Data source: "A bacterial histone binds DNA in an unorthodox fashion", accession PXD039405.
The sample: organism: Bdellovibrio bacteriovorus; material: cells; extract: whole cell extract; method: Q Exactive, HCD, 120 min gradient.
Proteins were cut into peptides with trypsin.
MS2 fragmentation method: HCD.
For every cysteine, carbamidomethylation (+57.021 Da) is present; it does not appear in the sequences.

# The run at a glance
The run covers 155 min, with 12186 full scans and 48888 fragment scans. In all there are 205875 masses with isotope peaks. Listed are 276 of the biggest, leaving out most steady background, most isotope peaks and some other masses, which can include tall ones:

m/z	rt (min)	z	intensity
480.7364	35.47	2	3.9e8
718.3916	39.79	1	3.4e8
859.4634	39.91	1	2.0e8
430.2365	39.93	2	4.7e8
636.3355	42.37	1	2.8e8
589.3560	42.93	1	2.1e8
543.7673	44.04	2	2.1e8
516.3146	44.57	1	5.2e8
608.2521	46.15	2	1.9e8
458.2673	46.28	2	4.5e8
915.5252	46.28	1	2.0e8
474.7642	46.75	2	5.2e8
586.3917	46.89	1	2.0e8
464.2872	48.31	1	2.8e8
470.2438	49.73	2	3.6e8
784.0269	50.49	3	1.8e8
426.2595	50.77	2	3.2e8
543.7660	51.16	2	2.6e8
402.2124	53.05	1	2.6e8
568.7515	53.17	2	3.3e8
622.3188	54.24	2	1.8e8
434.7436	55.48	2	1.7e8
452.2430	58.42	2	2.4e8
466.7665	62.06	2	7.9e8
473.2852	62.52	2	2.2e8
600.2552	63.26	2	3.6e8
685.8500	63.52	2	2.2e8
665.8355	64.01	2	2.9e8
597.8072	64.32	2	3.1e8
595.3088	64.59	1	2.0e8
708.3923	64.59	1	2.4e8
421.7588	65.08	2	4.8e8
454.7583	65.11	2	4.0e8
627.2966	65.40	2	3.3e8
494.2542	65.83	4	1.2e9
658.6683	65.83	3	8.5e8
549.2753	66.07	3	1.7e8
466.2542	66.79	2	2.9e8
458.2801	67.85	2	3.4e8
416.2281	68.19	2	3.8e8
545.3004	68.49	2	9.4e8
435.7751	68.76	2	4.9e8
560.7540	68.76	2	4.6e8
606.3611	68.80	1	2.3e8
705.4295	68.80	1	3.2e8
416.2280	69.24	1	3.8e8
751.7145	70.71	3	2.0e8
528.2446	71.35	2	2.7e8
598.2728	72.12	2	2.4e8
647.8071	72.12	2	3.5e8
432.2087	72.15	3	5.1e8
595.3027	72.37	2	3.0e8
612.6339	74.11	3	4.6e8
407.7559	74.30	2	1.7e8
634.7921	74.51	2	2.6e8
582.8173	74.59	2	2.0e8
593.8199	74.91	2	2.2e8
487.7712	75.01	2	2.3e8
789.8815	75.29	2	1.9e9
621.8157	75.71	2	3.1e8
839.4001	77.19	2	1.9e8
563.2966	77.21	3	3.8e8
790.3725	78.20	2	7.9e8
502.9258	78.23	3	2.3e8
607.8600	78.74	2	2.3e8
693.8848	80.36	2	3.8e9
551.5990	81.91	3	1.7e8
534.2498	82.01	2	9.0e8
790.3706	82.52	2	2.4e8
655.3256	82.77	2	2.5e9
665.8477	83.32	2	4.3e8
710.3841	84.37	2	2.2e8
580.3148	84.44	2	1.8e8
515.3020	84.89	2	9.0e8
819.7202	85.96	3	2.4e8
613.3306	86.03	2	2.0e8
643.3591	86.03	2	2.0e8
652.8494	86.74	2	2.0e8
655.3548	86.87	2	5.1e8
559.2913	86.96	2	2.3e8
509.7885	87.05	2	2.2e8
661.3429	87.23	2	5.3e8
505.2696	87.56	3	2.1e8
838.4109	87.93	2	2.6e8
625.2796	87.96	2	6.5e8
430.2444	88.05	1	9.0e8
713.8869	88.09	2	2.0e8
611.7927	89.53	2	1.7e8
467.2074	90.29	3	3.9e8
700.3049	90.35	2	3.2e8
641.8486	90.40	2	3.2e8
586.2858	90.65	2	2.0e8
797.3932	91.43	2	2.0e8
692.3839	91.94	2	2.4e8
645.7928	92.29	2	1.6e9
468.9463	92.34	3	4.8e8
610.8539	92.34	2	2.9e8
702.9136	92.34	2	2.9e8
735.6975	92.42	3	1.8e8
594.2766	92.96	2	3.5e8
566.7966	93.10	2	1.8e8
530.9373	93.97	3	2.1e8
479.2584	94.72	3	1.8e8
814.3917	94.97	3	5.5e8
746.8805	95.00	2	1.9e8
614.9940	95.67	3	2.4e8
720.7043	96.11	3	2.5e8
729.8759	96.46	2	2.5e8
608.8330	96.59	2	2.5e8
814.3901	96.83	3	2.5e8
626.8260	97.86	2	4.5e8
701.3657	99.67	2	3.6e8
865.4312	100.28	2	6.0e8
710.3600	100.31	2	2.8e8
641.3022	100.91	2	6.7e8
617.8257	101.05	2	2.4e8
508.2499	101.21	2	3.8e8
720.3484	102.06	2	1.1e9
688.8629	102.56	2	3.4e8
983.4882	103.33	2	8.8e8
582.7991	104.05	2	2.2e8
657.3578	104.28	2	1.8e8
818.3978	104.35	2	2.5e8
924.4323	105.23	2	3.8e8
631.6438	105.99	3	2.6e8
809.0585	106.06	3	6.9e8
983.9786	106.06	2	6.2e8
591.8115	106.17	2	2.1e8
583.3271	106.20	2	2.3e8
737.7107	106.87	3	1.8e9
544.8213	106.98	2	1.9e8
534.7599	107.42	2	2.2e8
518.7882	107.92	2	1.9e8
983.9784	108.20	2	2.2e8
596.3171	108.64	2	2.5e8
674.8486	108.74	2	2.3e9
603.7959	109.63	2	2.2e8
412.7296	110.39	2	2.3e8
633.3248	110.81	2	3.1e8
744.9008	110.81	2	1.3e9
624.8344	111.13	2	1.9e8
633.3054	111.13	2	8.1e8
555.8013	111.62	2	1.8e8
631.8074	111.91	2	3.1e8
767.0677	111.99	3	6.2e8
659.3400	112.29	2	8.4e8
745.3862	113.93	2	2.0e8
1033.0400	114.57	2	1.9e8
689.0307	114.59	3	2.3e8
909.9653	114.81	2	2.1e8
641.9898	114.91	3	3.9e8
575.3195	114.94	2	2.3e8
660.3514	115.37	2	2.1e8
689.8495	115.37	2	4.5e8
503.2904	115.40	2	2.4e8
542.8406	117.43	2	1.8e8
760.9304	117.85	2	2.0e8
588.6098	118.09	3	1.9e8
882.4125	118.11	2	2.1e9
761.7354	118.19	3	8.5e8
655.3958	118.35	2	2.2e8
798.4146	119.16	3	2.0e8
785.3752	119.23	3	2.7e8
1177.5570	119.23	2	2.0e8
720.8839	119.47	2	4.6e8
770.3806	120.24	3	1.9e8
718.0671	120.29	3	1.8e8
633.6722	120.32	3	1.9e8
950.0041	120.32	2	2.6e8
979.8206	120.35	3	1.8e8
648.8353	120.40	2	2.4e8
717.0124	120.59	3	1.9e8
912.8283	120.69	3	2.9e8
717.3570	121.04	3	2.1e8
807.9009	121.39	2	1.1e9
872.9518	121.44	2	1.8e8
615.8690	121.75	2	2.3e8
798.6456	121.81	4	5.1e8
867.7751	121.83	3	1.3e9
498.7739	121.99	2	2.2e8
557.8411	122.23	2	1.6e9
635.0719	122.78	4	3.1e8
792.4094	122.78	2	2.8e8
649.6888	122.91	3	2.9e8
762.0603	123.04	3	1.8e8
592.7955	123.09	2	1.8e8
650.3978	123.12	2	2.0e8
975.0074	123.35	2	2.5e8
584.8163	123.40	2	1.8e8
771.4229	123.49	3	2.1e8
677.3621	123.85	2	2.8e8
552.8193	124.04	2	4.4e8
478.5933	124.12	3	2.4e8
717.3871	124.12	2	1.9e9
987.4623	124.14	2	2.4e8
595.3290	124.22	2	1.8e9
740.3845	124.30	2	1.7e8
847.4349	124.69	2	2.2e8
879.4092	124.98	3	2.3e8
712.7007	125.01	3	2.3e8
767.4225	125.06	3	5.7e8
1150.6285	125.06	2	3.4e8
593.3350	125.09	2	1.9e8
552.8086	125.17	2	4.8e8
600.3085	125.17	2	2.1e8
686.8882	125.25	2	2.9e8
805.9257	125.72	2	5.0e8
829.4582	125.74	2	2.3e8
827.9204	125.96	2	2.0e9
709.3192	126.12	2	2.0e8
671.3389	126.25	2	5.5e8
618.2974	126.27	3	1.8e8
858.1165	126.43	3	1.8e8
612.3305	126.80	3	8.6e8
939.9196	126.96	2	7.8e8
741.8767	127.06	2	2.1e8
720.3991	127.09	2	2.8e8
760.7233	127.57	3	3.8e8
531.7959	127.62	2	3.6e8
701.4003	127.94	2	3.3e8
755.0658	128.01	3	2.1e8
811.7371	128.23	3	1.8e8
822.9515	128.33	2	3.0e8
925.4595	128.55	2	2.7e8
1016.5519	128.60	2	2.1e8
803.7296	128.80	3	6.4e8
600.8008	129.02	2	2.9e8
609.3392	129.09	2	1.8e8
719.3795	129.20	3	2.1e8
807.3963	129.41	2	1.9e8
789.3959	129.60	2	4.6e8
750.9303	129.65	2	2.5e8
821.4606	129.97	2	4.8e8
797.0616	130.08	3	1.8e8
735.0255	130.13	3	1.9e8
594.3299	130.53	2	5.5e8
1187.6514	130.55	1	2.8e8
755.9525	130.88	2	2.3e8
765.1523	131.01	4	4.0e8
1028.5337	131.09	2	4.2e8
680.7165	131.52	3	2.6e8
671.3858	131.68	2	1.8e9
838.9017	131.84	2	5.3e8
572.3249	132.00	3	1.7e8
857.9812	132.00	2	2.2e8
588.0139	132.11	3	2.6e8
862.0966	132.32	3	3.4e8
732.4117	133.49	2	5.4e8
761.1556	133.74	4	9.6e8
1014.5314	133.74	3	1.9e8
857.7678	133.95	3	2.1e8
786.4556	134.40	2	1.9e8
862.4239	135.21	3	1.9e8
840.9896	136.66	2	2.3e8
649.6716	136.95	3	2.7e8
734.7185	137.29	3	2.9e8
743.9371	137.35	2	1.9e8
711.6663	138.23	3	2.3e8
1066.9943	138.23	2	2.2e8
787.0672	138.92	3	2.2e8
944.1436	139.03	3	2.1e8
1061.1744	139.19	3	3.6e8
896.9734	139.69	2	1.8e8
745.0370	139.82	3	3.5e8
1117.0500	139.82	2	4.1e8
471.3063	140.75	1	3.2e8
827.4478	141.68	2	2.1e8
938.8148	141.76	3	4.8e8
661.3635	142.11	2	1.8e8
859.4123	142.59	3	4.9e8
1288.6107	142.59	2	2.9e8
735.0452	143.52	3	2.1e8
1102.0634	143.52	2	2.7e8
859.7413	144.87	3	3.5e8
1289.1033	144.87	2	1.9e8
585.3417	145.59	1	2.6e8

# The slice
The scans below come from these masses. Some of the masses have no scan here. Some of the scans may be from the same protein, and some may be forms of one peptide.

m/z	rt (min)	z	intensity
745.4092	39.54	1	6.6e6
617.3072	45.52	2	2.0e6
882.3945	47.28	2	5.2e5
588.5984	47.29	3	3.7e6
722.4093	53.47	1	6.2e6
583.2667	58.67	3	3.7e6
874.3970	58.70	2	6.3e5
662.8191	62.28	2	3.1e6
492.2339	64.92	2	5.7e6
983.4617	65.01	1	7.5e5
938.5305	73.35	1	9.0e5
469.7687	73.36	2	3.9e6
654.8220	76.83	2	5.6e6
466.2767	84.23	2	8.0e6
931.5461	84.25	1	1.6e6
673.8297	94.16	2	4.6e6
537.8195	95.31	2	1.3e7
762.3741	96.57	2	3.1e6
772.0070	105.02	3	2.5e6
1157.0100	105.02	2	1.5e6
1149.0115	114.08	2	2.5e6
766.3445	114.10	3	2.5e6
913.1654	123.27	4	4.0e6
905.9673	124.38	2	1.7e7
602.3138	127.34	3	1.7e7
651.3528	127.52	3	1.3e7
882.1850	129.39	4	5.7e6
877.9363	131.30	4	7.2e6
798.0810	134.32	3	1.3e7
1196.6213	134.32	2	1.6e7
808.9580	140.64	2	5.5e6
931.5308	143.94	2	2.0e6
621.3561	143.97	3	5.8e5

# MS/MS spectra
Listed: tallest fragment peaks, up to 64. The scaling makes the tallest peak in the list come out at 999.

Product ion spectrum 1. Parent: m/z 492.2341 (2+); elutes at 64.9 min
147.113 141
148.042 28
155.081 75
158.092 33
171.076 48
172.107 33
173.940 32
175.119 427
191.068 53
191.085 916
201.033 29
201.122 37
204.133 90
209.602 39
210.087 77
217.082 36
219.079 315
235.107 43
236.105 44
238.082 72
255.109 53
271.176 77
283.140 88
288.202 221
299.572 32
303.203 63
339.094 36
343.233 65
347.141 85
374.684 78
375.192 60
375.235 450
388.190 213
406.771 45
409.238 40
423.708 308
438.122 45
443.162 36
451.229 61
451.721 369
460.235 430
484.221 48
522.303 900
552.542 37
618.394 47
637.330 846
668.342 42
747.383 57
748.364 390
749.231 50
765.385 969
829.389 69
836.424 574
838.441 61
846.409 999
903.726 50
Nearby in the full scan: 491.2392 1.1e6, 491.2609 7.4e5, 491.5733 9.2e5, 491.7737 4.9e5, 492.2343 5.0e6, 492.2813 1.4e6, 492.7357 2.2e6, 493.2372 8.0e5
Marked peaks: [(155.081, "b2-CH4SO"), (158.092, "y1-NH3"), (175.119, "y1"), (191.085, "a2"), (201.122, "int SL"), (219.079, "b2"), (235.107, "int FS"), (271.176, "y2-NH3"), (283.140, "b3-CH4SO"), (288.202, "y2"), (347.141, "b3"), (374.684, "y6-NH3^2"), (375.235, "y3"), (460.235, "p-CH4SO^2"), (522.303, "y4"), (637.330, "y5"), (747.383, "y6-H2O"), (748.364, "y6-NH3"), (765.385, "y6"), (836.424, "y7")]
Likeliest peptide: M(+15.99)AQDFSLR (prob. 99%)

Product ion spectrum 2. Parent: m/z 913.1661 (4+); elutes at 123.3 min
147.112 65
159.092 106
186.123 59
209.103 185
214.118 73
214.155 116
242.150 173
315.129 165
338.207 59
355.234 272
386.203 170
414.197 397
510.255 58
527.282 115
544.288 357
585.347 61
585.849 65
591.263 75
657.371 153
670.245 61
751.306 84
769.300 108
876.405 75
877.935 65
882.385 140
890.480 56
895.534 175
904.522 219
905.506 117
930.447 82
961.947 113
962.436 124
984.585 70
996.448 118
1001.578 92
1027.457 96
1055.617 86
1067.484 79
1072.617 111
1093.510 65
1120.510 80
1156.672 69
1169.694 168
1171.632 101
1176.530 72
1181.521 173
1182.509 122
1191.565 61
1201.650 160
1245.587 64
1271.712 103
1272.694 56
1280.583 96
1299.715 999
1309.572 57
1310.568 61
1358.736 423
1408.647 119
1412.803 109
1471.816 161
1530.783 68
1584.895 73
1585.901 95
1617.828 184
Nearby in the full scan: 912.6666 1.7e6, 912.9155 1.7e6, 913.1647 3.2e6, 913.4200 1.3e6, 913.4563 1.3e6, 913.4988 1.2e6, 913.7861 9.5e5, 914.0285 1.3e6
Marked peaks: [(147.112, "y1"), (159.092, "Imm-W"), (591.263, "b13^2"), (670.245, "b7"), (751.306, "b8-H2O"), (769.300, "b8"), (882.385, "b9"), (961.947, "y18^2"), (996.448, "b10"), (1027.457, "y19^2"), (1067.484, "b11"), (1120.510, "b23^2"), (1181.521, "b13"), (1280.583, "b14"), (1309.572, "y11"), (1310.568, "y11 13C"), (1408.647, "b15")]
Likeliest peptide: DSGGHESVINAGGVQWMTAGDGLVHEEVSSAEFM(+15.99)K with an M+2 precursor (prob. 85%)

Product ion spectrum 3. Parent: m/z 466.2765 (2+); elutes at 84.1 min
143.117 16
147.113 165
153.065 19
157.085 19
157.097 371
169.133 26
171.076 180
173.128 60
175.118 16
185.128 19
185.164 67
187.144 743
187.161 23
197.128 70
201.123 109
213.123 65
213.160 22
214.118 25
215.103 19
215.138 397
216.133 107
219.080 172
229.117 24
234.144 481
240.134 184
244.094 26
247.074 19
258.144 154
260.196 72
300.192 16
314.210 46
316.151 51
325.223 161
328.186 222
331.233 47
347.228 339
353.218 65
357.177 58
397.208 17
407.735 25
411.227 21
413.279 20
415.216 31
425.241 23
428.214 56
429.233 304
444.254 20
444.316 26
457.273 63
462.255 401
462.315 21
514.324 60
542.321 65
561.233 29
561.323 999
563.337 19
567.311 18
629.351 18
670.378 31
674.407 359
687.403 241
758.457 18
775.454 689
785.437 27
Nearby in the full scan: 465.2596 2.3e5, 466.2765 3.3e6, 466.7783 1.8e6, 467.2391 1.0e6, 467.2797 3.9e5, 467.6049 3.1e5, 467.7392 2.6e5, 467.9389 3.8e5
Marked peaks: [(147.113, "y1"), (157.097, "b2"), (173.128, "int VT-CO"), (185.164, "int LV-CO"), (187.144, "int TL-CO"), (197.128, "int TL-H2O"), (201.123, "int VT"), (213.160, "int LV"), (215.103, "int VD"), (215.138, "int TL"), (216.133, "y2-H2O"), (229.117, "int DI"), (234.144, "y2"), (240.134, "b3-H2O"), (258.144, "b3"), (316.151, "int DIS"), (328.186, "int LVD"), (347.228, "y3"), (353.218, "b4-H2O"), (415.216, "int VDIS"), (429.233, "int TLVD"), (457.273, "p-H2O^2"), (462.255, "y4"), (561.323, "y5"), (567.311, "b6-H2O"), (674.407, "y6"), (775.454, "y7"), (785.437, "b8")]
Likeliest peptide: GVTLVDISK (prob. 99%)

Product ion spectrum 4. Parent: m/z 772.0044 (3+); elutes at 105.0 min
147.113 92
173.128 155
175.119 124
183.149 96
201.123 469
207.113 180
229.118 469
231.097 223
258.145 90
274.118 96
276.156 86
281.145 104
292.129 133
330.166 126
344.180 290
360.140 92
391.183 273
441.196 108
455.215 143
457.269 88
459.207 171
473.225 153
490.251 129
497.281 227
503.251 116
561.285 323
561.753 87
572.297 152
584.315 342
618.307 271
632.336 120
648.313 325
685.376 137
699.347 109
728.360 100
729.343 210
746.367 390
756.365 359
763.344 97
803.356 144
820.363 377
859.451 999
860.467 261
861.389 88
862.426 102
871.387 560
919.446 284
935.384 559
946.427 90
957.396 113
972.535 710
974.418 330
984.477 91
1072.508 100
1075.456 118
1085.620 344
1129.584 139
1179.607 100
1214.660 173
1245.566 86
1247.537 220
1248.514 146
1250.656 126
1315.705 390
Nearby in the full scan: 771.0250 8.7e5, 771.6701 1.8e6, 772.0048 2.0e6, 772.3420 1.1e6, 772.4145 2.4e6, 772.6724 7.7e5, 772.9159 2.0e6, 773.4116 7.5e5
Marked peaks: [(175.119, "y1"), (258.145, "int GSI"), (274.118, "int FGS-H2O"), (281.145, "y5^2"), (292.129, "int FGS"), (455.215, "int PLED"), (497.281, "y5-CH4SO"), (503.251, "b4"), (561.285, "y5"), (584.315, "y6-CH4SO"), (648.313, "y6"), (699.347, "y7-CH4SO"), (756.365, "y8-CH4SO"), (763.344, "y7"), (803.356, "b7"), (820.363, "y8"), (871.387, "y9-CH4SO"), (935.384, "y9"), (946.427, "a9"), (957.396, "b9-NH3"), (974.418, "b9"), (984.477, "y10-CH4SO"), (1247.537, "b12-H2O"), (1248.514, "b12-NH3")]
Likeliest peptide: YPLEDGQGNFGSIDGDSPAAM(+15.99)R with an M+1 precursor (prob. 55%) or YPLEDGQGN(+0.98)FGSIDGDSPAAM(+15.99)R (prob. 35%)
Either deamidation, or the instrument picked a heavier isotope.

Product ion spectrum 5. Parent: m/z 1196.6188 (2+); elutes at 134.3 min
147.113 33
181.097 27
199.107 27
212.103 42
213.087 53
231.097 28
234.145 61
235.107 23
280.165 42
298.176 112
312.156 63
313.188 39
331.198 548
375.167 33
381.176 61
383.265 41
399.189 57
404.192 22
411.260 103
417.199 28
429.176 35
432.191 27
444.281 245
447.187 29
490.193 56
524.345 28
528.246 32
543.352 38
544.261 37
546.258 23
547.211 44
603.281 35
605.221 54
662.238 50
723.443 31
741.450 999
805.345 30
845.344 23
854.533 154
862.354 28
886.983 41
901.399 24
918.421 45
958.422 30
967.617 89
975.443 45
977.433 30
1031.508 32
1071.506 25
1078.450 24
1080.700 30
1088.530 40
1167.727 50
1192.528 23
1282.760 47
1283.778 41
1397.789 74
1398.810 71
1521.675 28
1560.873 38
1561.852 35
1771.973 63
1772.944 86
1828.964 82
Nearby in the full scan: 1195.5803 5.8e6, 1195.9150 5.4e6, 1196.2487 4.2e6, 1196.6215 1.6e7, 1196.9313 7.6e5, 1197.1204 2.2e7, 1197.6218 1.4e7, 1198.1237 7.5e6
Marked peaks: [(147.113, "y1"), (181.097, "int PT-H2O"), (199.107, "int PT"), (212.103, "int PN"), (213.087, "b2-H2O"), (231.097, "b2"), (234.145, "y2"), (235.107, "int SF"), (280.165, "int PTV-H2O"), (298.176, "int PTV"), (312.156, "b3-H2O"), (313.188, "y3-H2O"), (331.198, "y3"), (375.167, "int PNY"), (399.189, "b4-H2O"), (411.260, "int IPTV"), (417.199, "b4"), (432.191, "int GPNY"), (444.281, "y4"), (490.193, "int PNYD"), (543.352, "y5"), (546.258, "b5-H2O"), (603.281, "b6-H2O"), (605.221, "int PNYDD"), (723.443, "y7-H2O"), (741.450, "y7"), (854.533, "y8"), (967.617, "y9"), (977.433, "b9-H2O"), (1080.700, "y10"), (1167.727, "y11"), (1282.760, "y12"), (1397.789, "y13"), (1521.675, "b14-NH3"), (1828.964, "y17")]
Likeliest peptide: ETVSFGPNYDDSLLIPTVLPSK (prob. 99%)

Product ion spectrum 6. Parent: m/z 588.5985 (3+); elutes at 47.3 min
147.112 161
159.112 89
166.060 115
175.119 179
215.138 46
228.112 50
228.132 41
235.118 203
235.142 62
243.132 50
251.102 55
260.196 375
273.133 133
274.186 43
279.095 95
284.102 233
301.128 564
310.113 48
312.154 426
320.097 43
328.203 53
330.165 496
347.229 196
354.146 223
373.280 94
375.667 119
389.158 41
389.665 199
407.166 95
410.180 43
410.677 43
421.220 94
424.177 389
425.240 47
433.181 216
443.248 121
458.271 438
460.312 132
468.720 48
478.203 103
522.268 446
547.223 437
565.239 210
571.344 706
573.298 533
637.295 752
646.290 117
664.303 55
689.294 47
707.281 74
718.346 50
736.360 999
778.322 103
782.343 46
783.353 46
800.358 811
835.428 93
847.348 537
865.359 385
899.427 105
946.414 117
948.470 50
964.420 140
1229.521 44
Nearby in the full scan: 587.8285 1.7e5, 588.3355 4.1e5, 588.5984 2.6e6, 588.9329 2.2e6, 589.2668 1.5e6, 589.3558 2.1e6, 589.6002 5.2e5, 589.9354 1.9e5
Marked peaks: [(175.119, "y1"), (235.118, "int HP"), (251.102, "int YD-CO"), (273.133, "a2"), (274.186, "y2"), (279.095, "int YD"), (301.128, "b2"), (310.113, "int HGD"), (354.146, "b6^2"), (389.665, "b7^2"), (407.166, "int PHGD"), (421.220, "y3"), (424.177, "b8-H2O^2"), (433.181, "b8^2"), (458.271, "y4-CH4SO"), (478.203, "int PHGDA"), (522.268, "y4"), (565.239, "int PHGDAS"), (573.298, "y5-CH4SO"), (637.295, "y5"), (707.281, "b6"), (736.360, "y6-CH4SO"), (778.322, "b7"), (782.343, "y6-H2O"), (783.353, "y6-H2O 13C"), (800.358, "y6"), (835.428, "y7-CH4SO"), (847.348, "b8-H2O"), (865.359, "b8"), (899.427, "y7"), (946.414, "b9-H2O"), (964.420, "b9")]
Likeliest peptide: YHPHGDASVYDTM(+15.99)VR (prob. 99%)

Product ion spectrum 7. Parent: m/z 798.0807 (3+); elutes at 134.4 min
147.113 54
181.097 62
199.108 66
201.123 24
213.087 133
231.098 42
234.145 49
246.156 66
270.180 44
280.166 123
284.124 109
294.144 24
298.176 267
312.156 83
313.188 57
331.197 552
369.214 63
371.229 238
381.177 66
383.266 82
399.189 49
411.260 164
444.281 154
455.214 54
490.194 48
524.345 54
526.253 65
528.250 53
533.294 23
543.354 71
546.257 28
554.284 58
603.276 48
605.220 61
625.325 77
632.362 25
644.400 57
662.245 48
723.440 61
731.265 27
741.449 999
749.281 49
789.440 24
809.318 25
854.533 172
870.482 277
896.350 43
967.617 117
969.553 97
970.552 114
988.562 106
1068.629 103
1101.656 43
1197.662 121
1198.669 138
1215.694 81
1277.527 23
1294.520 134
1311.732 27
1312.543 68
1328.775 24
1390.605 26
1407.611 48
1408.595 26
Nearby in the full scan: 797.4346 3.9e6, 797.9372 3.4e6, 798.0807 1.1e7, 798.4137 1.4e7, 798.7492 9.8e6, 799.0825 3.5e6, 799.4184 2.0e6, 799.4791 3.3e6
The same neutral mass as scan 5, in a different charge state and at about the same time. Shared peaks include scan 5's y1, y2, y3, y4, y5, y7, y8 and y9.
Marked peaks: [(147.113, "y1"), (181.097, "int PT-H2O"), (199.108, "int PT"), (201.123, "int TV"), (213.087, "b2-H2O"), (231.098, "b2"), (234.145, "y2"), (280.166, "int PTV-H2O"), (298.176, "int PTV"), (312.156, "b3-H2O"), (313.188, "y3-H2O"), (331.197, "y3"), (371.229, "y7^2"), (399.189, "b4-H2O"), (411.260, "int IPTV"), (444.281, "y4"), (490.194, "int PNYD"), (543.354, "y5"), (546.257, "b5-H2O"), (603.276, "b6-H2O"), (605.220, "int PNYDD"), (644.400, "y6"), (723.440, "y7-H2O"), (741.449, "y7"), (854.533, "y8"), (967.617, "y9"), (1294.520, "b12-H2O"), (1312.543, "b12"), (1407.611, "b13-H2O"), (1408.595, "b13-NH3")]
Likeliest peptide: ETVSFGPNYDDSLLIPTVLPSK (prob. 99%)
Further peaks fit a co-eluting peptide: APDIEVVPLIWDAR (2+), giving y2 246.156, b3 284.124, b5 526.253, y7 870.482, y8 969.553, y10 1197.662

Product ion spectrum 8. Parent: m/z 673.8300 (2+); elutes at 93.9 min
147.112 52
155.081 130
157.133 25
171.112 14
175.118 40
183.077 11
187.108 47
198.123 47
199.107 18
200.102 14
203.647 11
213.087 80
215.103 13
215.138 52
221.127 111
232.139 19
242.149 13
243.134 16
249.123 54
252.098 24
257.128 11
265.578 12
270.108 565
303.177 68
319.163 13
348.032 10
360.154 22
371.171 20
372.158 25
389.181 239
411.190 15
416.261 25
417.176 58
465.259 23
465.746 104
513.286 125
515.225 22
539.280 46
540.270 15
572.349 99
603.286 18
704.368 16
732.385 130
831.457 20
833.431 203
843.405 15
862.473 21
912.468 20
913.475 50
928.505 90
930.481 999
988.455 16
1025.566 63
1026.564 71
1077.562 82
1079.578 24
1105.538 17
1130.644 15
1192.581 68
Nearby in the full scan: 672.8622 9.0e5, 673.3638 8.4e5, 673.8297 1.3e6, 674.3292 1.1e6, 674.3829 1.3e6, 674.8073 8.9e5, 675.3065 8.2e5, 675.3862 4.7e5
Marked peaks: [(155.081, "b2"), (171.112, "int PT-CO"), (175.118, "y1"), (199.107, "int PT"), (213.087, "int PD"), (232.139, "y2"), (242.149, "int IAG"), (252.098, "b3-H2O"), (270.108, "b3"), (303.177, "y3"), (360.154, "int PDF"), (389.181, "a4"), (416.261, "y4"), (417.176, "b4"), (465.746, "y9^2"), (515.225, "int PTCGV"), (539.280, "y10^2"), (572.349, "y6"), (732.385, "y7"), (833.431, "y8"), (912.468, "y9-H2O"), (930.481, "y9"), (1077.562, "y10"), (1192.581, "y11")]
Likeliest peptide: GPDFPTCGVIAGR (prob. 99%)

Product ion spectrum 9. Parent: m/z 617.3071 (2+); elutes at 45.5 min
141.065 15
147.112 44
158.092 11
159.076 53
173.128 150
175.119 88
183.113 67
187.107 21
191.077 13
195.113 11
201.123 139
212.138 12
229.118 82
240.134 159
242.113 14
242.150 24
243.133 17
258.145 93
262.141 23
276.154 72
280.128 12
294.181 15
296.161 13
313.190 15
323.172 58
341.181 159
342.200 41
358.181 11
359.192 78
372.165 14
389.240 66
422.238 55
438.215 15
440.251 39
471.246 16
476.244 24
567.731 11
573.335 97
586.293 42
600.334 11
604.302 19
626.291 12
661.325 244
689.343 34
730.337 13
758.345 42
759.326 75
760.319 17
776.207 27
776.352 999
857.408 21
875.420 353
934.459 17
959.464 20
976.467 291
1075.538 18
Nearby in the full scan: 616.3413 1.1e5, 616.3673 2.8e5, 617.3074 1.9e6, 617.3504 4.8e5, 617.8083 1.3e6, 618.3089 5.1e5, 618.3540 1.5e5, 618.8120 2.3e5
Marked peaks: [(141.065, "b2-H2O"), (158.092, "y1-NH3"), (159.076, "b2"), (173.128, "int TV-CO"), (175.119, "y1"), (183.113, "int TV-H2O"), (201.123, "int TV"), (240.134, "b3-H2O"), (258.145, "b3"), (341.181, "b4-H2O"), (359.192, "b4"), (438.215, "y8^2"), (440.251, "b5-H2O"), (476.244, "y4"), (586.293, "y5-H2O"), (604.302, "y5"), (661.325, "y6"), (758.345, "y7-H2O"), (759.326, "y7-NH3"), (776.352, "y7"), (857.408, "y8-H2O"), (875.420, "y8"), (976.467, "y9"), (1075.538, "y10")]
Likeliest peptide: GTVTVN(+0.98)GQTAER (prob. 99%)

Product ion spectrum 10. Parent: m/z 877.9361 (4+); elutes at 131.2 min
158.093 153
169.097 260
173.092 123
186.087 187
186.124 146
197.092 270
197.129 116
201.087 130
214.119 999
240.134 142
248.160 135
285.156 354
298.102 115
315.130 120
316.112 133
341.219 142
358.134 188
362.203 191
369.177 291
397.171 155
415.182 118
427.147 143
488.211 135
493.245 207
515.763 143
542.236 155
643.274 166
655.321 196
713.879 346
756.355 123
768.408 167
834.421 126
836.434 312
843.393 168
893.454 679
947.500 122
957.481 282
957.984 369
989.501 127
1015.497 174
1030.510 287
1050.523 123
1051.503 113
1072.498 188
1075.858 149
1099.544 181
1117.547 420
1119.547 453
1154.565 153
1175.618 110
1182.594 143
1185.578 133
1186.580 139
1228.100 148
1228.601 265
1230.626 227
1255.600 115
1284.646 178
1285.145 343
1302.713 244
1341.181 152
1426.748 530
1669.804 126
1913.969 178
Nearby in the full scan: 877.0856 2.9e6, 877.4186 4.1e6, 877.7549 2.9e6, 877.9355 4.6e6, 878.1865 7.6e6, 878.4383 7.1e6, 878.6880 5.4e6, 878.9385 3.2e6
Marked peaks: [(158.093, "int NA-CO"), (173.092, "y3-NH3^2"), (186.087, "int NA"), (186.124, "a2"), (197.092, "b2-NH3"), (197.129, "int PV"), (201.087, "int AE"), (214.119, "b2"), (248.160, "y2"), (285.156, "b3"), (298.102, "int EDA-H2O"), (315.130, "int NAE"), (316.112, "int EDA"), (362.203, "y3"), (397.171, "b4-NH3"), (415.182, "int EDAV"), (488.211, "int PFNE"), (493.245, "y4"), (515.763, "y9^2"), (713.879, "y13^2"), (836.434, "y7"), (893.454, "y8"), (957.481, "y17^2"), (957.984, "y17^2 13C"), (989.501, "y27^3"), (1030.510, "y9"), (1050.523, "y19^2"), (1099.544, "y10-H2O"), (1117.547, "y10"), (1154.565, "y21^2"), (1228.100, "y22^2"), (1228.601, "y22^2 13C"), (1230.626, "y11"), (1284.646, "y23^2"), (1285.145, "y23^2 13C"), (1341.181, "y24^2"), (1426.748, "y13"), (1913.969, "y17")]
Likeliest peptide: VNAEEDAVILFAHADPFNEPVISHGPFVMNTK (prob. 99%)

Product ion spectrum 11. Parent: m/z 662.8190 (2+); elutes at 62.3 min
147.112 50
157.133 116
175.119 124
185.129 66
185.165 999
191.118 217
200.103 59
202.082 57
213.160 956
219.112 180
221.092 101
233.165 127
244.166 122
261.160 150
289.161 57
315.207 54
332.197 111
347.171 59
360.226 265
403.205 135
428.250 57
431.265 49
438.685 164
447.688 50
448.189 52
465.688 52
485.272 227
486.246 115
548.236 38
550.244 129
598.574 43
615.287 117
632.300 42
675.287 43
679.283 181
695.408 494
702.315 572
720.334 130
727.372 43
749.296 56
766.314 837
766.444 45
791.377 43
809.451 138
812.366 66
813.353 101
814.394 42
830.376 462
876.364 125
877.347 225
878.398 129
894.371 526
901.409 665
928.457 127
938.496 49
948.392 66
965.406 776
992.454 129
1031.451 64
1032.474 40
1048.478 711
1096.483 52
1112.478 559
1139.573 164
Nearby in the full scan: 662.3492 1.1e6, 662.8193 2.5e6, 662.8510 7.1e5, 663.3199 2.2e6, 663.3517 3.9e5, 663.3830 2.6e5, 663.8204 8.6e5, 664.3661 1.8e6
Marked peaks: [(175.119, "y1"), (185.165, "a2"), (191.118, "int FA-CO"), (200.103, "int AQ"), (213.160, "b2"), (219.112, "int FA"), (233.165, "int LF-CO"), (261.160, "int LF"), (289.161, "y2"), (332.197, "int LFA"), (347.171, "int FAQ"), (360.226, "b3"), (403.205, "y3"), (431.265, "b4"), (438.685, "y7-H2O^2"), (447.688, "y7^2"), (448.189, "y7^2 13C"), (550.244, "y4"), (615.287, "y5-CH4SO"), (679.283, "y5"), (702.315, "y6-CH4SO"), (749.296, "y6-NH3"), (766.314, "y6"), (830.376, "y7-CH4SO"), (876.364, "y7-H2O"), (877.347, "y7-NH3"), (894.371, "y7"), (901.409, "y8-CH4SO"), (948.392, "y8-NH3"), (965.406, "y8"), (1048.478, "y9-CH4SO"), (1112.478, "y9")]
Likeliest peptide: VLFAQSEM(+15.99)NNR (prob. 99%)

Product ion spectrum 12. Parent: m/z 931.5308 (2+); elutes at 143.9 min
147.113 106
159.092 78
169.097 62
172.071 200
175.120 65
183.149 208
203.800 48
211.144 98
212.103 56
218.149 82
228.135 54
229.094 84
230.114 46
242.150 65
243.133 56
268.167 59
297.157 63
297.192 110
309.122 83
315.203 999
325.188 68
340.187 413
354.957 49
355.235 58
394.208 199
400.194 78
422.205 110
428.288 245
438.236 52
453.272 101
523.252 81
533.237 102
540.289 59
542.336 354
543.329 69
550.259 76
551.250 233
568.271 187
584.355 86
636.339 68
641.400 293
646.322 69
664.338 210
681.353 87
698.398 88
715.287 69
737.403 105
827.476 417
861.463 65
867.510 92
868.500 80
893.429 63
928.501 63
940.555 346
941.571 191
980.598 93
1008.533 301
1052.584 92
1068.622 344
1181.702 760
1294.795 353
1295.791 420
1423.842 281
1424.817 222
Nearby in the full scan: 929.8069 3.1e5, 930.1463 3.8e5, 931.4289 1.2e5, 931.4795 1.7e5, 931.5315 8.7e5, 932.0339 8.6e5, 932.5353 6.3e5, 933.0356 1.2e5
Marked peaks: [(147.113, "y1"), (159.092, "Imm-W"), (169.097, "int PA"), (172.071, "b2"), (183.149, "int PL-CO"), (211.144, "int PL"), (212.103, "int GGP"), (218.149, "y2"), (228.135, "int NL"), (229.094, "b3"), (242.150, "int LQ"), (243.133, "int LE"), (268.167, "int GPL"), (297.192, "y3-H2O"), (309.122, "b4-NH3"), (315.203, "y3"), (325.188, "int NLP"), (340.187, "int PLE"), (355.235, "int ILQ"), (422.205, "b5-NH3"), (428.288, "y4"), (453.272, "int PLEI"), (542.336, "y5"), (550.259, "b6-H2O"), (551.250, "b6-NH3"), (568.271, "b6"), (641.400, "y6"), (664.338, "b7-NH3"), (681.353, "b7"), (827.476, "y7"), (940.555, "y8"), (1068.622, "y9"), (1181.702, "y10"), (1294.795, "y11"), (1295.791, "y11 13C"), (1423.842, "y12")]
Likeliest peptide: NGGPLEILQLWVNLPAK (prob. 99%)

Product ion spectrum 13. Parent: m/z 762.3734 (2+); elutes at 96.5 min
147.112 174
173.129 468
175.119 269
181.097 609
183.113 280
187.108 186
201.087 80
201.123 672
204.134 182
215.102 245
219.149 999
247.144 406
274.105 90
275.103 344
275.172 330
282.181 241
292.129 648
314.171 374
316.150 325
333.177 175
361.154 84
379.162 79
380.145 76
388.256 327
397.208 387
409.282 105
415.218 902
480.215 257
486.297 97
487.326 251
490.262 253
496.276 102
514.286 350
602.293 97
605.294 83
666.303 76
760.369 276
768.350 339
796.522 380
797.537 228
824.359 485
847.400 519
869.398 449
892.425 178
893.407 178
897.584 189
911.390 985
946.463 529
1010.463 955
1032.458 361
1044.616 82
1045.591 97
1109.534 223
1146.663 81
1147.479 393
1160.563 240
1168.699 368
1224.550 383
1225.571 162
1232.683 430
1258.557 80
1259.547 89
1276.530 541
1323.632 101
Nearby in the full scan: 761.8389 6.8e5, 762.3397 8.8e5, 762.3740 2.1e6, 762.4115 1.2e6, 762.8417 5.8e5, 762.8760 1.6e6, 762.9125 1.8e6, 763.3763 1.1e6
Marked peaks: [(147.112, "y1"), (173.129, "a2"), (183.113, "b2-H2O"), (201.123, "b2"), (282.181, "b3-H2O"), (314.171, "int VDV"), (316.150, "y3-NH3"), (333.177, "y3"), (397.208, "b4-H2O"), (415.218, "b4"), (480.215, "y4"), (496.276, "b5-H2O"), (514.286, "b5"), (602.293, "y5-CH4SO"), (666.303, "y5"), (824.359, "y7"), (847.400, "y8-CH4SO"), (911.390, "y8"), (946.463, "y9-CH4SO"), (1010.463, "y9"), (1109.534, "y10"), (1160.563, "y11-CH4SO"), (1224.550, "y11"), (1323.632, "y12")]
Likeliest peptide: VTVDVVSGTWM(+15.99)GEK (prob. 99%)
Further peaks fit a co-eluting peptide: FVEDYTYDVTDR (2+), giving y1 175.119, b2 247.144, y4 490.262, y6 768.350, y7 869.398, y8 1032.458, y10 1276.530

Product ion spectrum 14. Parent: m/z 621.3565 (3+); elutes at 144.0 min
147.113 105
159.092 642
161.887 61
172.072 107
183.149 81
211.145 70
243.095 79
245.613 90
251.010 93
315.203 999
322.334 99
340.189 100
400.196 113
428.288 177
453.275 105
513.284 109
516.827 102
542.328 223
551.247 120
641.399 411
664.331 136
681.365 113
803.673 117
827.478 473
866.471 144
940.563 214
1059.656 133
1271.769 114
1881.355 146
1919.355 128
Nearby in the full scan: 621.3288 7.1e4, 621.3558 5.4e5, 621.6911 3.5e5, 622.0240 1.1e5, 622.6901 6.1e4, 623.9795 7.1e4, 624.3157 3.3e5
Same neutral mass as scan 12, in a different charge state and at about the same time. Recurring here: that scan's b2, y1, y3, y4, y5, y6, y7 and y8.
Marked peaks: [(147.113, "y1"), (159.092, "Imm-W"), (172.072, "b2"), (183.149, "int PL-CO"), (211.145, "int PL"), (315.203, "y3"), (340.189, "int PLE"), (400.196, "int WVN"), (428.288, "y4"), (453.275, "int PLEI"), (513.284, "int LWVN"), (542.328, "y5"), (551.247, "b6-NH3"), (641.399, "y6"), (664.331, "b7-NH3"), (827.478, "y7"), (940.563, "y8")]
Likeliest peptide: NGGPLEILQLWVNLPAK (prob. 99%)

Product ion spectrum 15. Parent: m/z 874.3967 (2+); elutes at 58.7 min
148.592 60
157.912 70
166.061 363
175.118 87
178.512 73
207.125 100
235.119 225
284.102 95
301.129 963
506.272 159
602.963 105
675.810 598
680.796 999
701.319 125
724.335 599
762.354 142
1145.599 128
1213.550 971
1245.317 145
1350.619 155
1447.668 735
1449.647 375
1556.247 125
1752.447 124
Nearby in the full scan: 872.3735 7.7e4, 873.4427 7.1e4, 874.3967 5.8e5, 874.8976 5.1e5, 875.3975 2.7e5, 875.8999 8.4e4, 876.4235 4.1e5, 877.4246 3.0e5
Relative to scan 6, the neutral mass is about 15.99 Da lighter. The peaks in common include that scan's b2 and y1. Shifted by that mass: scan 6's y4 to 506.272.
Marked peaks: [(175.118, "y1"), (207.125, "int HP-CO"), (235.119, "int HP"), (301.129, "b2"), (506.272, "y4"), (675.810, "y12^2"), (724.335, "y13^2"), (1213.550, "y11"), (1350.619, "y12"), (1447.668, "y13")]
Likeliest peptide: YHPHGDASVYDTMVR (prob. 90%)

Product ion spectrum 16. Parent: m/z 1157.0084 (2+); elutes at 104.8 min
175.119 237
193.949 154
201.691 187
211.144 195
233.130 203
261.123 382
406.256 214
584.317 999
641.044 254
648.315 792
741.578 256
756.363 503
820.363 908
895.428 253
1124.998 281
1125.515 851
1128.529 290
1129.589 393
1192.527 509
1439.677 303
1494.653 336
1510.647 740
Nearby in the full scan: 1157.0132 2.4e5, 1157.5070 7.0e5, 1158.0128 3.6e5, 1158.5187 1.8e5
Marked peaks: [(175.119, "y1"), (211.144, "int PL"), (233.130, "a2"), (261.123, "b2"), (584.317, "y6-CH4SO"), (648.315, "y6"), (756.363, "y8-CH4SO"), (820.363, "y8"), (1128.529, "y12-CH4SO"), (1192.527, "y12"), (1510.647, "y15")]
Likeliest peptide: YPLEDGQGNFGSIDGDSPAAM(+15.99)R (prob. 90%)

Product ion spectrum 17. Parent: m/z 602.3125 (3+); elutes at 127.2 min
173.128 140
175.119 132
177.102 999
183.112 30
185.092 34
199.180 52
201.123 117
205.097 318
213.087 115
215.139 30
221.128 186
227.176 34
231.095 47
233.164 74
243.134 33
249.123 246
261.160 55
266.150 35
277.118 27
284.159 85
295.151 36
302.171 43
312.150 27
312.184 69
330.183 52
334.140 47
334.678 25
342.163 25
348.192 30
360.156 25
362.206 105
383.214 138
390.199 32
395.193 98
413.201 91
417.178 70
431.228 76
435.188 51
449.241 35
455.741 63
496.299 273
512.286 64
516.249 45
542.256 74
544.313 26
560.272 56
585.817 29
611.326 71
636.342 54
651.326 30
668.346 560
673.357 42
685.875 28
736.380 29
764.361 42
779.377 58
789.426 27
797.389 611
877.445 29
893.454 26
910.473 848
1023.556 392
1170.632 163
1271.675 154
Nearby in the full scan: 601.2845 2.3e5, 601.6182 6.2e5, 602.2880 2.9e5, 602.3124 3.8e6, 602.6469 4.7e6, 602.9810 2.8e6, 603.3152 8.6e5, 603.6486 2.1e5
Marked peaks: [(173.128, "int TV-CO"), (175.119, "y1"), (177.102, "a2"), (183.112, "int TV-H2O"), (199.180, "int IL-CO"), (201.123, "int TV"), (205.097, "b2"), (215.139, "int LE-CO"), (221.128, "int TF-CO"), (227.176, "int IL"), (233.164, "int FI-CO"), (243.134, "int LE"), (249.123, "int TF"), (261.160, "int FI"), (277.118, "int FE"), (284.159, "int TVT-H2O"), (295.151, "y2-NH3"), (302.171, "int TVT"), (330.183, "int VTF-H2O"), (334.140, "b3"), (334.678, "y6^2"), (348.192, "int VTF"), (362.206, "int TFI"), (383.214, "y3"), (417.178, "b4-H2O"), (435.188, "b4"), (449.241, "int TVTF"), (455.741, "y8^2"), (496.299, "y4"), (512.286, "y9^2"), (516.249, "b5-H2O"), (585.817, "y10^2"), (611.326, "y5"), (636.342, "y11^2"), (651.326, "y6-NH3"), (668.346, "y6"), (685.875, "y12^2"), (764.361, "b7-H2O"), (779.377, "y7-H2O"), (797.389, "y7"), (877.445, "b8-H2O"), (893.454, "y8-NH3"), (910.473, "y8"), (1023.556, "y9"), (1170.632, "y10"), (1271.675, "y11")]
Likeliest peptide: GFETVTFILEGDIAHR (prob. 99%)

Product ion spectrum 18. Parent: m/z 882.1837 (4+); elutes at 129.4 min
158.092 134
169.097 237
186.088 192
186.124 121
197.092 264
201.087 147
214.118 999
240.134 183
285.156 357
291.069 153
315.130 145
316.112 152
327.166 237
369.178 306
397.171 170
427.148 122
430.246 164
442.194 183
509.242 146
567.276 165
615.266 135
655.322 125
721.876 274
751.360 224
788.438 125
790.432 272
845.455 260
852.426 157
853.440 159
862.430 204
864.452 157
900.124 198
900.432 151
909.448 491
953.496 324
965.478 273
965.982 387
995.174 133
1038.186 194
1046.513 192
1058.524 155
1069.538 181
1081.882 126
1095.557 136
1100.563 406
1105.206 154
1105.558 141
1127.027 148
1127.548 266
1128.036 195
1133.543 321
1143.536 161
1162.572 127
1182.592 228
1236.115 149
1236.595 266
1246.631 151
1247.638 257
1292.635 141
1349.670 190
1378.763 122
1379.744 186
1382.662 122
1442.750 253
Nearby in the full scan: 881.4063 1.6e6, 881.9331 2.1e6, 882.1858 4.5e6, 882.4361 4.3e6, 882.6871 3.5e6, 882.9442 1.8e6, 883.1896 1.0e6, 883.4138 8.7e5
Marked peaks: [(186.124, "a2"), (197.092, "b2-NH3"), (214.118, "b2"), (285.156, "b3"), (315.130, "int NAE"), (316.112, "int EDA"), (397.171, "b4-NH3"), (509.242, "y4"), (567.276, "y10^2"), (721.876, "y13^2"), (845.455, "y8-CH4SO"), (852.426, "y7"), (909.448, "y8"), (965.478, "y17^2"), (965.982, "y17^2 13C"), (1046.513, "y9"), (1058.524, "y19^2"), (1069.538, "y10-CH4SO"), (1127.027, "y20^2"), (1133.543, "y10"), (1162.572, "y21^2"), (1236.115, "y22^2"), (1246.631, "y11"), (1247.638, "y11 13C"), (1292.635, "y23^2"), (1442.750, "y13")]
Likeliest peptide: VNAEEDAVILFAHADPFNEPVISHGPFVM(+15.99)NTK with an M+1 precursor (prob. 80%) or VNAEEDAVILFAHADPFN(+0.98)EPVISHGPFVM(+15.99)NTK (prob. 10%)
Either deamidation, or the instrument picked a heavier isotope.

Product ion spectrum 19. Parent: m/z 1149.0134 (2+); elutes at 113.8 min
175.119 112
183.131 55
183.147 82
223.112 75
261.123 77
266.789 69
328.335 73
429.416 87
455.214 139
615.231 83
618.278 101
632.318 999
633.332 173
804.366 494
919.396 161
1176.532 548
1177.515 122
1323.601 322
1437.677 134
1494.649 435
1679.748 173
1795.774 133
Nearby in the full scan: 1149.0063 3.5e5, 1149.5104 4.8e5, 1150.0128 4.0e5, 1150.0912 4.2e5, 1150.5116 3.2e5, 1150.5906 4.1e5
Relative to scan 16, the neutral mass is about 15.99 Da lighter. Recurring here: scan 16's b2 and y1. Shifted by that mass: scan 16's y6 to 632.318, y8 to 804.366, y12 to 1176.532.
Marked peaks: [(175.119, "y1"), (261.123, "b2"), (455.214, "int PLED"), (618.278, "b5"), (632.318, "y6"), (804.366, "y8"), (919.396, "y9"), (1176.532, "y12"), (1323.601, "y13"), (1679.748, "y17")]
Likeliest peptide: YPLEDGQGNFGSIDGDSPAAMR (prob. 90%)

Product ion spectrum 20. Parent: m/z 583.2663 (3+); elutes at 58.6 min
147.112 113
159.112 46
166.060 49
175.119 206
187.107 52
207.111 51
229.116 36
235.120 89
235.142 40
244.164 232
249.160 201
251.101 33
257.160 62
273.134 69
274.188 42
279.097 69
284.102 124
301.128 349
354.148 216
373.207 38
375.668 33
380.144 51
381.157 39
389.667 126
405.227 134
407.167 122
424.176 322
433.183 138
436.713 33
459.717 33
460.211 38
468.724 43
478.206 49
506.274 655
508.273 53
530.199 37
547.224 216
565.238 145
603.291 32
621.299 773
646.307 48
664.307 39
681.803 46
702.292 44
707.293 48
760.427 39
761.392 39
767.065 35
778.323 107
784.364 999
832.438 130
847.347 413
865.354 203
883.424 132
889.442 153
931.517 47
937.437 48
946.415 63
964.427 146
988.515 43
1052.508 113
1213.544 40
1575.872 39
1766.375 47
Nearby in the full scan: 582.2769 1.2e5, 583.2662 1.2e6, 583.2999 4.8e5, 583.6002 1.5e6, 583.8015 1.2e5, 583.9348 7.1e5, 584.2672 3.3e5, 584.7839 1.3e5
Same neutral mass as scan 15, in a different charge state and at about the same time. Recurring here: that scan's b2, y1, y4 and y11.
Marked peaks: [(159.112, "int SV-CO"), (175.119, "y1"), (187.107, "int SV"), (235.120, "int HP"), (251.101, "int YD-CO"), (257.160, "y2-NH3"), (273.134, "a2"), (274.188, "y2"), (279.097, "int YD"), (301.128, "b2"), (354.148, "b6^2"), (380.144, "int YDT"), (389.667, "b7^2"), (405.227, "y3"), (407.167, "int PHGD"), (424.176, "b8-H2O^2"), (433.183, "b8^2"), (478.206, "int PHGDA"), (506.274, "y4"), (565.238, "int PHGDAS"), (603.291, "y5-H2O"), (621.299, "y5"), (707.293, "b6"), (778.323, "b7"), (784.364, "y6"), (847.347, "b8-H2O"), (865.354, "b8"), (883.424, "y7"), (946.415, "b9-H2O"), (964.427, "b9"), (1213.544, "y11")]
Likeliest peptide: YHPHGDASVYDTMVR (prob. 99%)

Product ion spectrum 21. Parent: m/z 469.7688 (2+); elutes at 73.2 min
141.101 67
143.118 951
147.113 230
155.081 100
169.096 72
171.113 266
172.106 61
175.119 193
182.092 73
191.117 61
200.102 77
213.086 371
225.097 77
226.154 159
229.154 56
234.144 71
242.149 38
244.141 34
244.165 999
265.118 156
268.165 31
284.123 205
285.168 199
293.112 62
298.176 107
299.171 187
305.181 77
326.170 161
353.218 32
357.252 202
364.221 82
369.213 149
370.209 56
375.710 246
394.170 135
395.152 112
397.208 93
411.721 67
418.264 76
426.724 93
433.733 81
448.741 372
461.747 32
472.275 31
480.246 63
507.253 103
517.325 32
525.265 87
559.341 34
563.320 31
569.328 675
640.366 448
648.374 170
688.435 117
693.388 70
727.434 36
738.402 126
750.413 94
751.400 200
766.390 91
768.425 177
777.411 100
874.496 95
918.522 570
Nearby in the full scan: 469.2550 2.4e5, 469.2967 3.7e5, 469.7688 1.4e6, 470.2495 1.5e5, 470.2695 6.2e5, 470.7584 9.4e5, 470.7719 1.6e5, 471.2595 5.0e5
Marked peaks: [(141.101, "int AP-CO"), (143.118, "a2"), (147.113, "y1"), (169.096, "int AP"), (171.113, "b2"), (172.106, "int QA-CO"), (200.102, "int QA"), (213.086, "int PD"), (226.154, "y2-H2O"), (242.149, "int LQ"), (244.165, "y2"), (284.123, "int APD"), (285.168, "y5^2"), (299.171, "b3"), (326.170, "int PDI"), (357.252, "y3"), (370.209, "b4"), (375.710, "y7-H2O^2"), (397.208, "int APDI"), (472.275, "y4"), (569.328, "y5"), (640.366, "y6"), (750.413, "y7-H2O"), (751.400, "y7-NH3"), (768.425, "y7")]
Likeliest peptide: GLQAPDIPK (prob. 99%)

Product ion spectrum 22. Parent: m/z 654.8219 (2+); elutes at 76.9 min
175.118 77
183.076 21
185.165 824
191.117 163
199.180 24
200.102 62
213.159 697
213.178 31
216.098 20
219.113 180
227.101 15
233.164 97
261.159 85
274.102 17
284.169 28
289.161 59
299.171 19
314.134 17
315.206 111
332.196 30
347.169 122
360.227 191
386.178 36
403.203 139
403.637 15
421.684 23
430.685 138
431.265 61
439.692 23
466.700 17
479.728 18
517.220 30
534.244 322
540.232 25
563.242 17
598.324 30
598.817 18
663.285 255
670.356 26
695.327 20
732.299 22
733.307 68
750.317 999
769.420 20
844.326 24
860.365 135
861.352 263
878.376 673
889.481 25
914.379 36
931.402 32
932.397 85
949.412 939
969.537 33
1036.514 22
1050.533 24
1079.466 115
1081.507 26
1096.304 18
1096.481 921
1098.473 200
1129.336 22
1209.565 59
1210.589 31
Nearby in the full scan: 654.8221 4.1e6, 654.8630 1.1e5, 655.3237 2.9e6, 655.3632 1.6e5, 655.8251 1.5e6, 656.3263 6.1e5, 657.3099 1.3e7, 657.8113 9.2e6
Relative to scan 11, this peptide measures about 15.99 Da lighter. The peaks in common include that scan's b2, b3, b4, y1, y2 and y3. Moved by the same mass, divided by the ion's charge: scan 11's y4 to 534.244, y5 to 663.285, y6 to 750.317, y7 to 878.376, y7^2 to 439.692.
Marked peaks: [(175.118, "y1"), (185.165, "a2"), (191.117, "int FA-CO"), (200.102, "int AQ"), (213.159, "b2"), (216.098, "int QS"), (219.113, "int FA"), (233.164, "int LF-CO"), (261.159, "int LF"), (289.161, "y2"), (332.196, "int LFA"), (347.169, "int FAQ"), (360.227, "b3"), (386.178, "y3-NH3"), (403.203, "y3"), (430.685, "y7-H2O^2"), (431.265, "b4"), (439.692, "y7^2"), (466.700, "y8-NH3^2"), (517.220, "y4-NH3"), (534.244, "y4"), (540.232, "y9-NH3^2"), (663.285, "y5"), (750.317, "y6"), (860.365, "y7-H2O"), (861.352, "y7-NH3"), (878.376, "y7"), (931.402, "y8-H2O"), (949.412, "y8"), (1096.481, "y9"), (1209.565, "y10")]
Likeliest peptide: VLFAQSEMNNR (prob. 99%)

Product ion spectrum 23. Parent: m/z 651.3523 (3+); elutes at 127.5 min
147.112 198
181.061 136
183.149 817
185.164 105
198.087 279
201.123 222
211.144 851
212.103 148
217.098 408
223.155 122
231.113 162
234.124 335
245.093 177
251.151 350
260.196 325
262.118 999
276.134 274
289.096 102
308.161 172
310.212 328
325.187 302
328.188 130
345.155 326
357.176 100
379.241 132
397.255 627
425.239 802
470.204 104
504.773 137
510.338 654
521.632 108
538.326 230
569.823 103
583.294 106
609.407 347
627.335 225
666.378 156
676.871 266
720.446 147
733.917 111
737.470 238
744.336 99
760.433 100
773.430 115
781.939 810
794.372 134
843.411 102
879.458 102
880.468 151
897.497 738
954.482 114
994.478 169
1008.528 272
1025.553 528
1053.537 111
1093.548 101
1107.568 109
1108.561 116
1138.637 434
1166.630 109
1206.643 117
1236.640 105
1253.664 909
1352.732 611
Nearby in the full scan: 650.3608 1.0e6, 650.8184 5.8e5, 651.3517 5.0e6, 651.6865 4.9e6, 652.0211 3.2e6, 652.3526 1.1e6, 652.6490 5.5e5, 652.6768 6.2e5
Marked peaks: [(147.112, "y1"), (183.149, "int PL-CO"), (211.144, "int PL"), (212.103, "int NP"), (223.155, "int LH-CO"), (234.124, "int FN-CO"), (251.151, "int LH"), (260.196, "y2"), (262.118, "int FN"), (276.134, "b3"), (289.096, "int QC"), (310.212, "int PLV"), (325.187, "int NPL"), (328.188, "int LVD"), (357.176, "int DIQ"), (397.255, "y3"), (425.239, "int PLVD"), (470.204, "b5-NH3"), (510.338, "y4"), (538.326, "int PLVDI"), (569.823, "y9^2"), (609.407, "y5"), (627.335, "y10^2"), (666.378, "int PLVDIQ"), (676.871, "y11^2"), (737.470, "y6"), (773.430, "y13-NH3^2"), (781.939, "y13^2"), (880.468, "y7-NH3"), (897.497, "y7"), (1008.528, "y8-NH3"), (1025.553, "y8"), (1138.637, "y9"), (1236.640, "y10-NH3"), (1253.664, "y10"), (1352.732, "y11")]
Likeliest peptide: GAFNPLVDIQCQVLHLK (prob. 99%)

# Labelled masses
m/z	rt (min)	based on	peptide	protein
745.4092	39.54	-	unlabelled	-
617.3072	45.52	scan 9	GTVTVN(+0.98)GQTAER	Putative pirin-related protein (Q6MQZ2)
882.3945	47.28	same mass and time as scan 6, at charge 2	YHPHGDASVYDTM(+15.99)VR	gyrA
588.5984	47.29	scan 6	YHPHGDASVYDTM(+15.99)VR	gyrA
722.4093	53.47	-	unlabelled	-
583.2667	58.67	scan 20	YHPHGDASVYDTMVR	gyrA
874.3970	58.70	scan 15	YHPHGDASVYDTMVR	gyrA
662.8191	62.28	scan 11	VLFAQSEM(+15.99)NNR	gyrA
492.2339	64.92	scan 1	M(+15.99)AQDFSLR	gyrA
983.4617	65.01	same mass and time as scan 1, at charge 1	M(+15.99)AQDFSLR	gyrA
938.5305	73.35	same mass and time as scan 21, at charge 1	GLQAPDIPK	Putative pirin-related protein (Q6MQZ2)
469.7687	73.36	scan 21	GLQAPDIPK	Putative pirin-related protein (Q6MQZ2)
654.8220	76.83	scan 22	VLFAQSEMNNR	gyrA
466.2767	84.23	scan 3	GVTLVDISK	gyrA
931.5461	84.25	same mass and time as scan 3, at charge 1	GVTLVDISK	gyrA
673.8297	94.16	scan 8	GPDFPTCGVIAGR	gyrA
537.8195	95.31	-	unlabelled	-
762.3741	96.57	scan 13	VTVDVVSGTWM(+15.99)GEK	Putative pirin-related protein (Q6MQZ2)
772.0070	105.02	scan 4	YPLEDGQGNFGSIDGDSPAAM(+15.99)R with an M+1 precursor (uncertain)	gyrA
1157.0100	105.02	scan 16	YPLEDGQGNFGSIDGDSPAAM(+15.99)R	gyrA
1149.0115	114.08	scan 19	YPLEDGQGNFGSIDGDSPAAMR	gyrA
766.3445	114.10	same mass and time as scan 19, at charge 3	YPLEDGQGNFGSIDGDSPAAMR	gyrA
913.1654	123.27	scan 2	DSGGHESVINAGGVQWMTAGDGLVHEEVSSAEFM(+15.99)K with an M+2 precursor	Putative pirin-related protein (Q6MQZ2)
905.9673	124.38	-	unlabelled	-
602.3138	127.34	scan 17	GFETVTFILEGDIAHR	Putative pirin-related protein (Q6MQZ2)
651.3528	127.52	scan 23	GAFNPLVDIQCQVLHLK	Putative pirin-related protein (Q6MQZ2)
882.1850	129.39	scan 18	VNAEEDAVILFAHADPFNEPVISHGPFVM(+15.99)NTK with an M+1 precursor (uncertain)	Putative pirin-related protein (Q6MQZ2)
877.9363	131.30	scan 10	VNAEEDAVILFAHADPFNEPVISHGPFVMNTK	Putative pirin-related protein (Q6MQZ2)
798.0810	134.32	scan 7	ETVSFGPNYDDSLLIPTVLPSK	gyrA
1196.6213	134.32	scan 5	ETVSFGPNYDDSLLIPTVLPSK	gyrA
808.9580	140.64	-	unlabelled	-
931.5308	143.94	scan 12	NGGPLEILQLWVNLPAK	Putative pirin-related protein (Q6MQZ2)
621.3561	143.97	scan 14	NGGPLEILQLWVNLPAK	Putative pirin-related protein (Q6MQZ2)

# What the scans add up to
- Scans 1, 3, 4, 5, 6, 7, 8, 11, 15, 16, 19, 20 and 22: 7 peptides of DNA gyrase subunit A (gyrA, Q6MRR7). These scans cover residues 9-17, 50-60, 79-123, 143-164 and 216-228 of its 827 residues.
- Scans 2, 9, 10, 12, 13, 14, 17, 18, 21 and 23: 8 peptides of Putative pirin-related protein (Bd0309, Q6MQZ2). These scans cover residues 56-123, 133-141, 149-179, 201-212 and 227-258 of its 274 residues.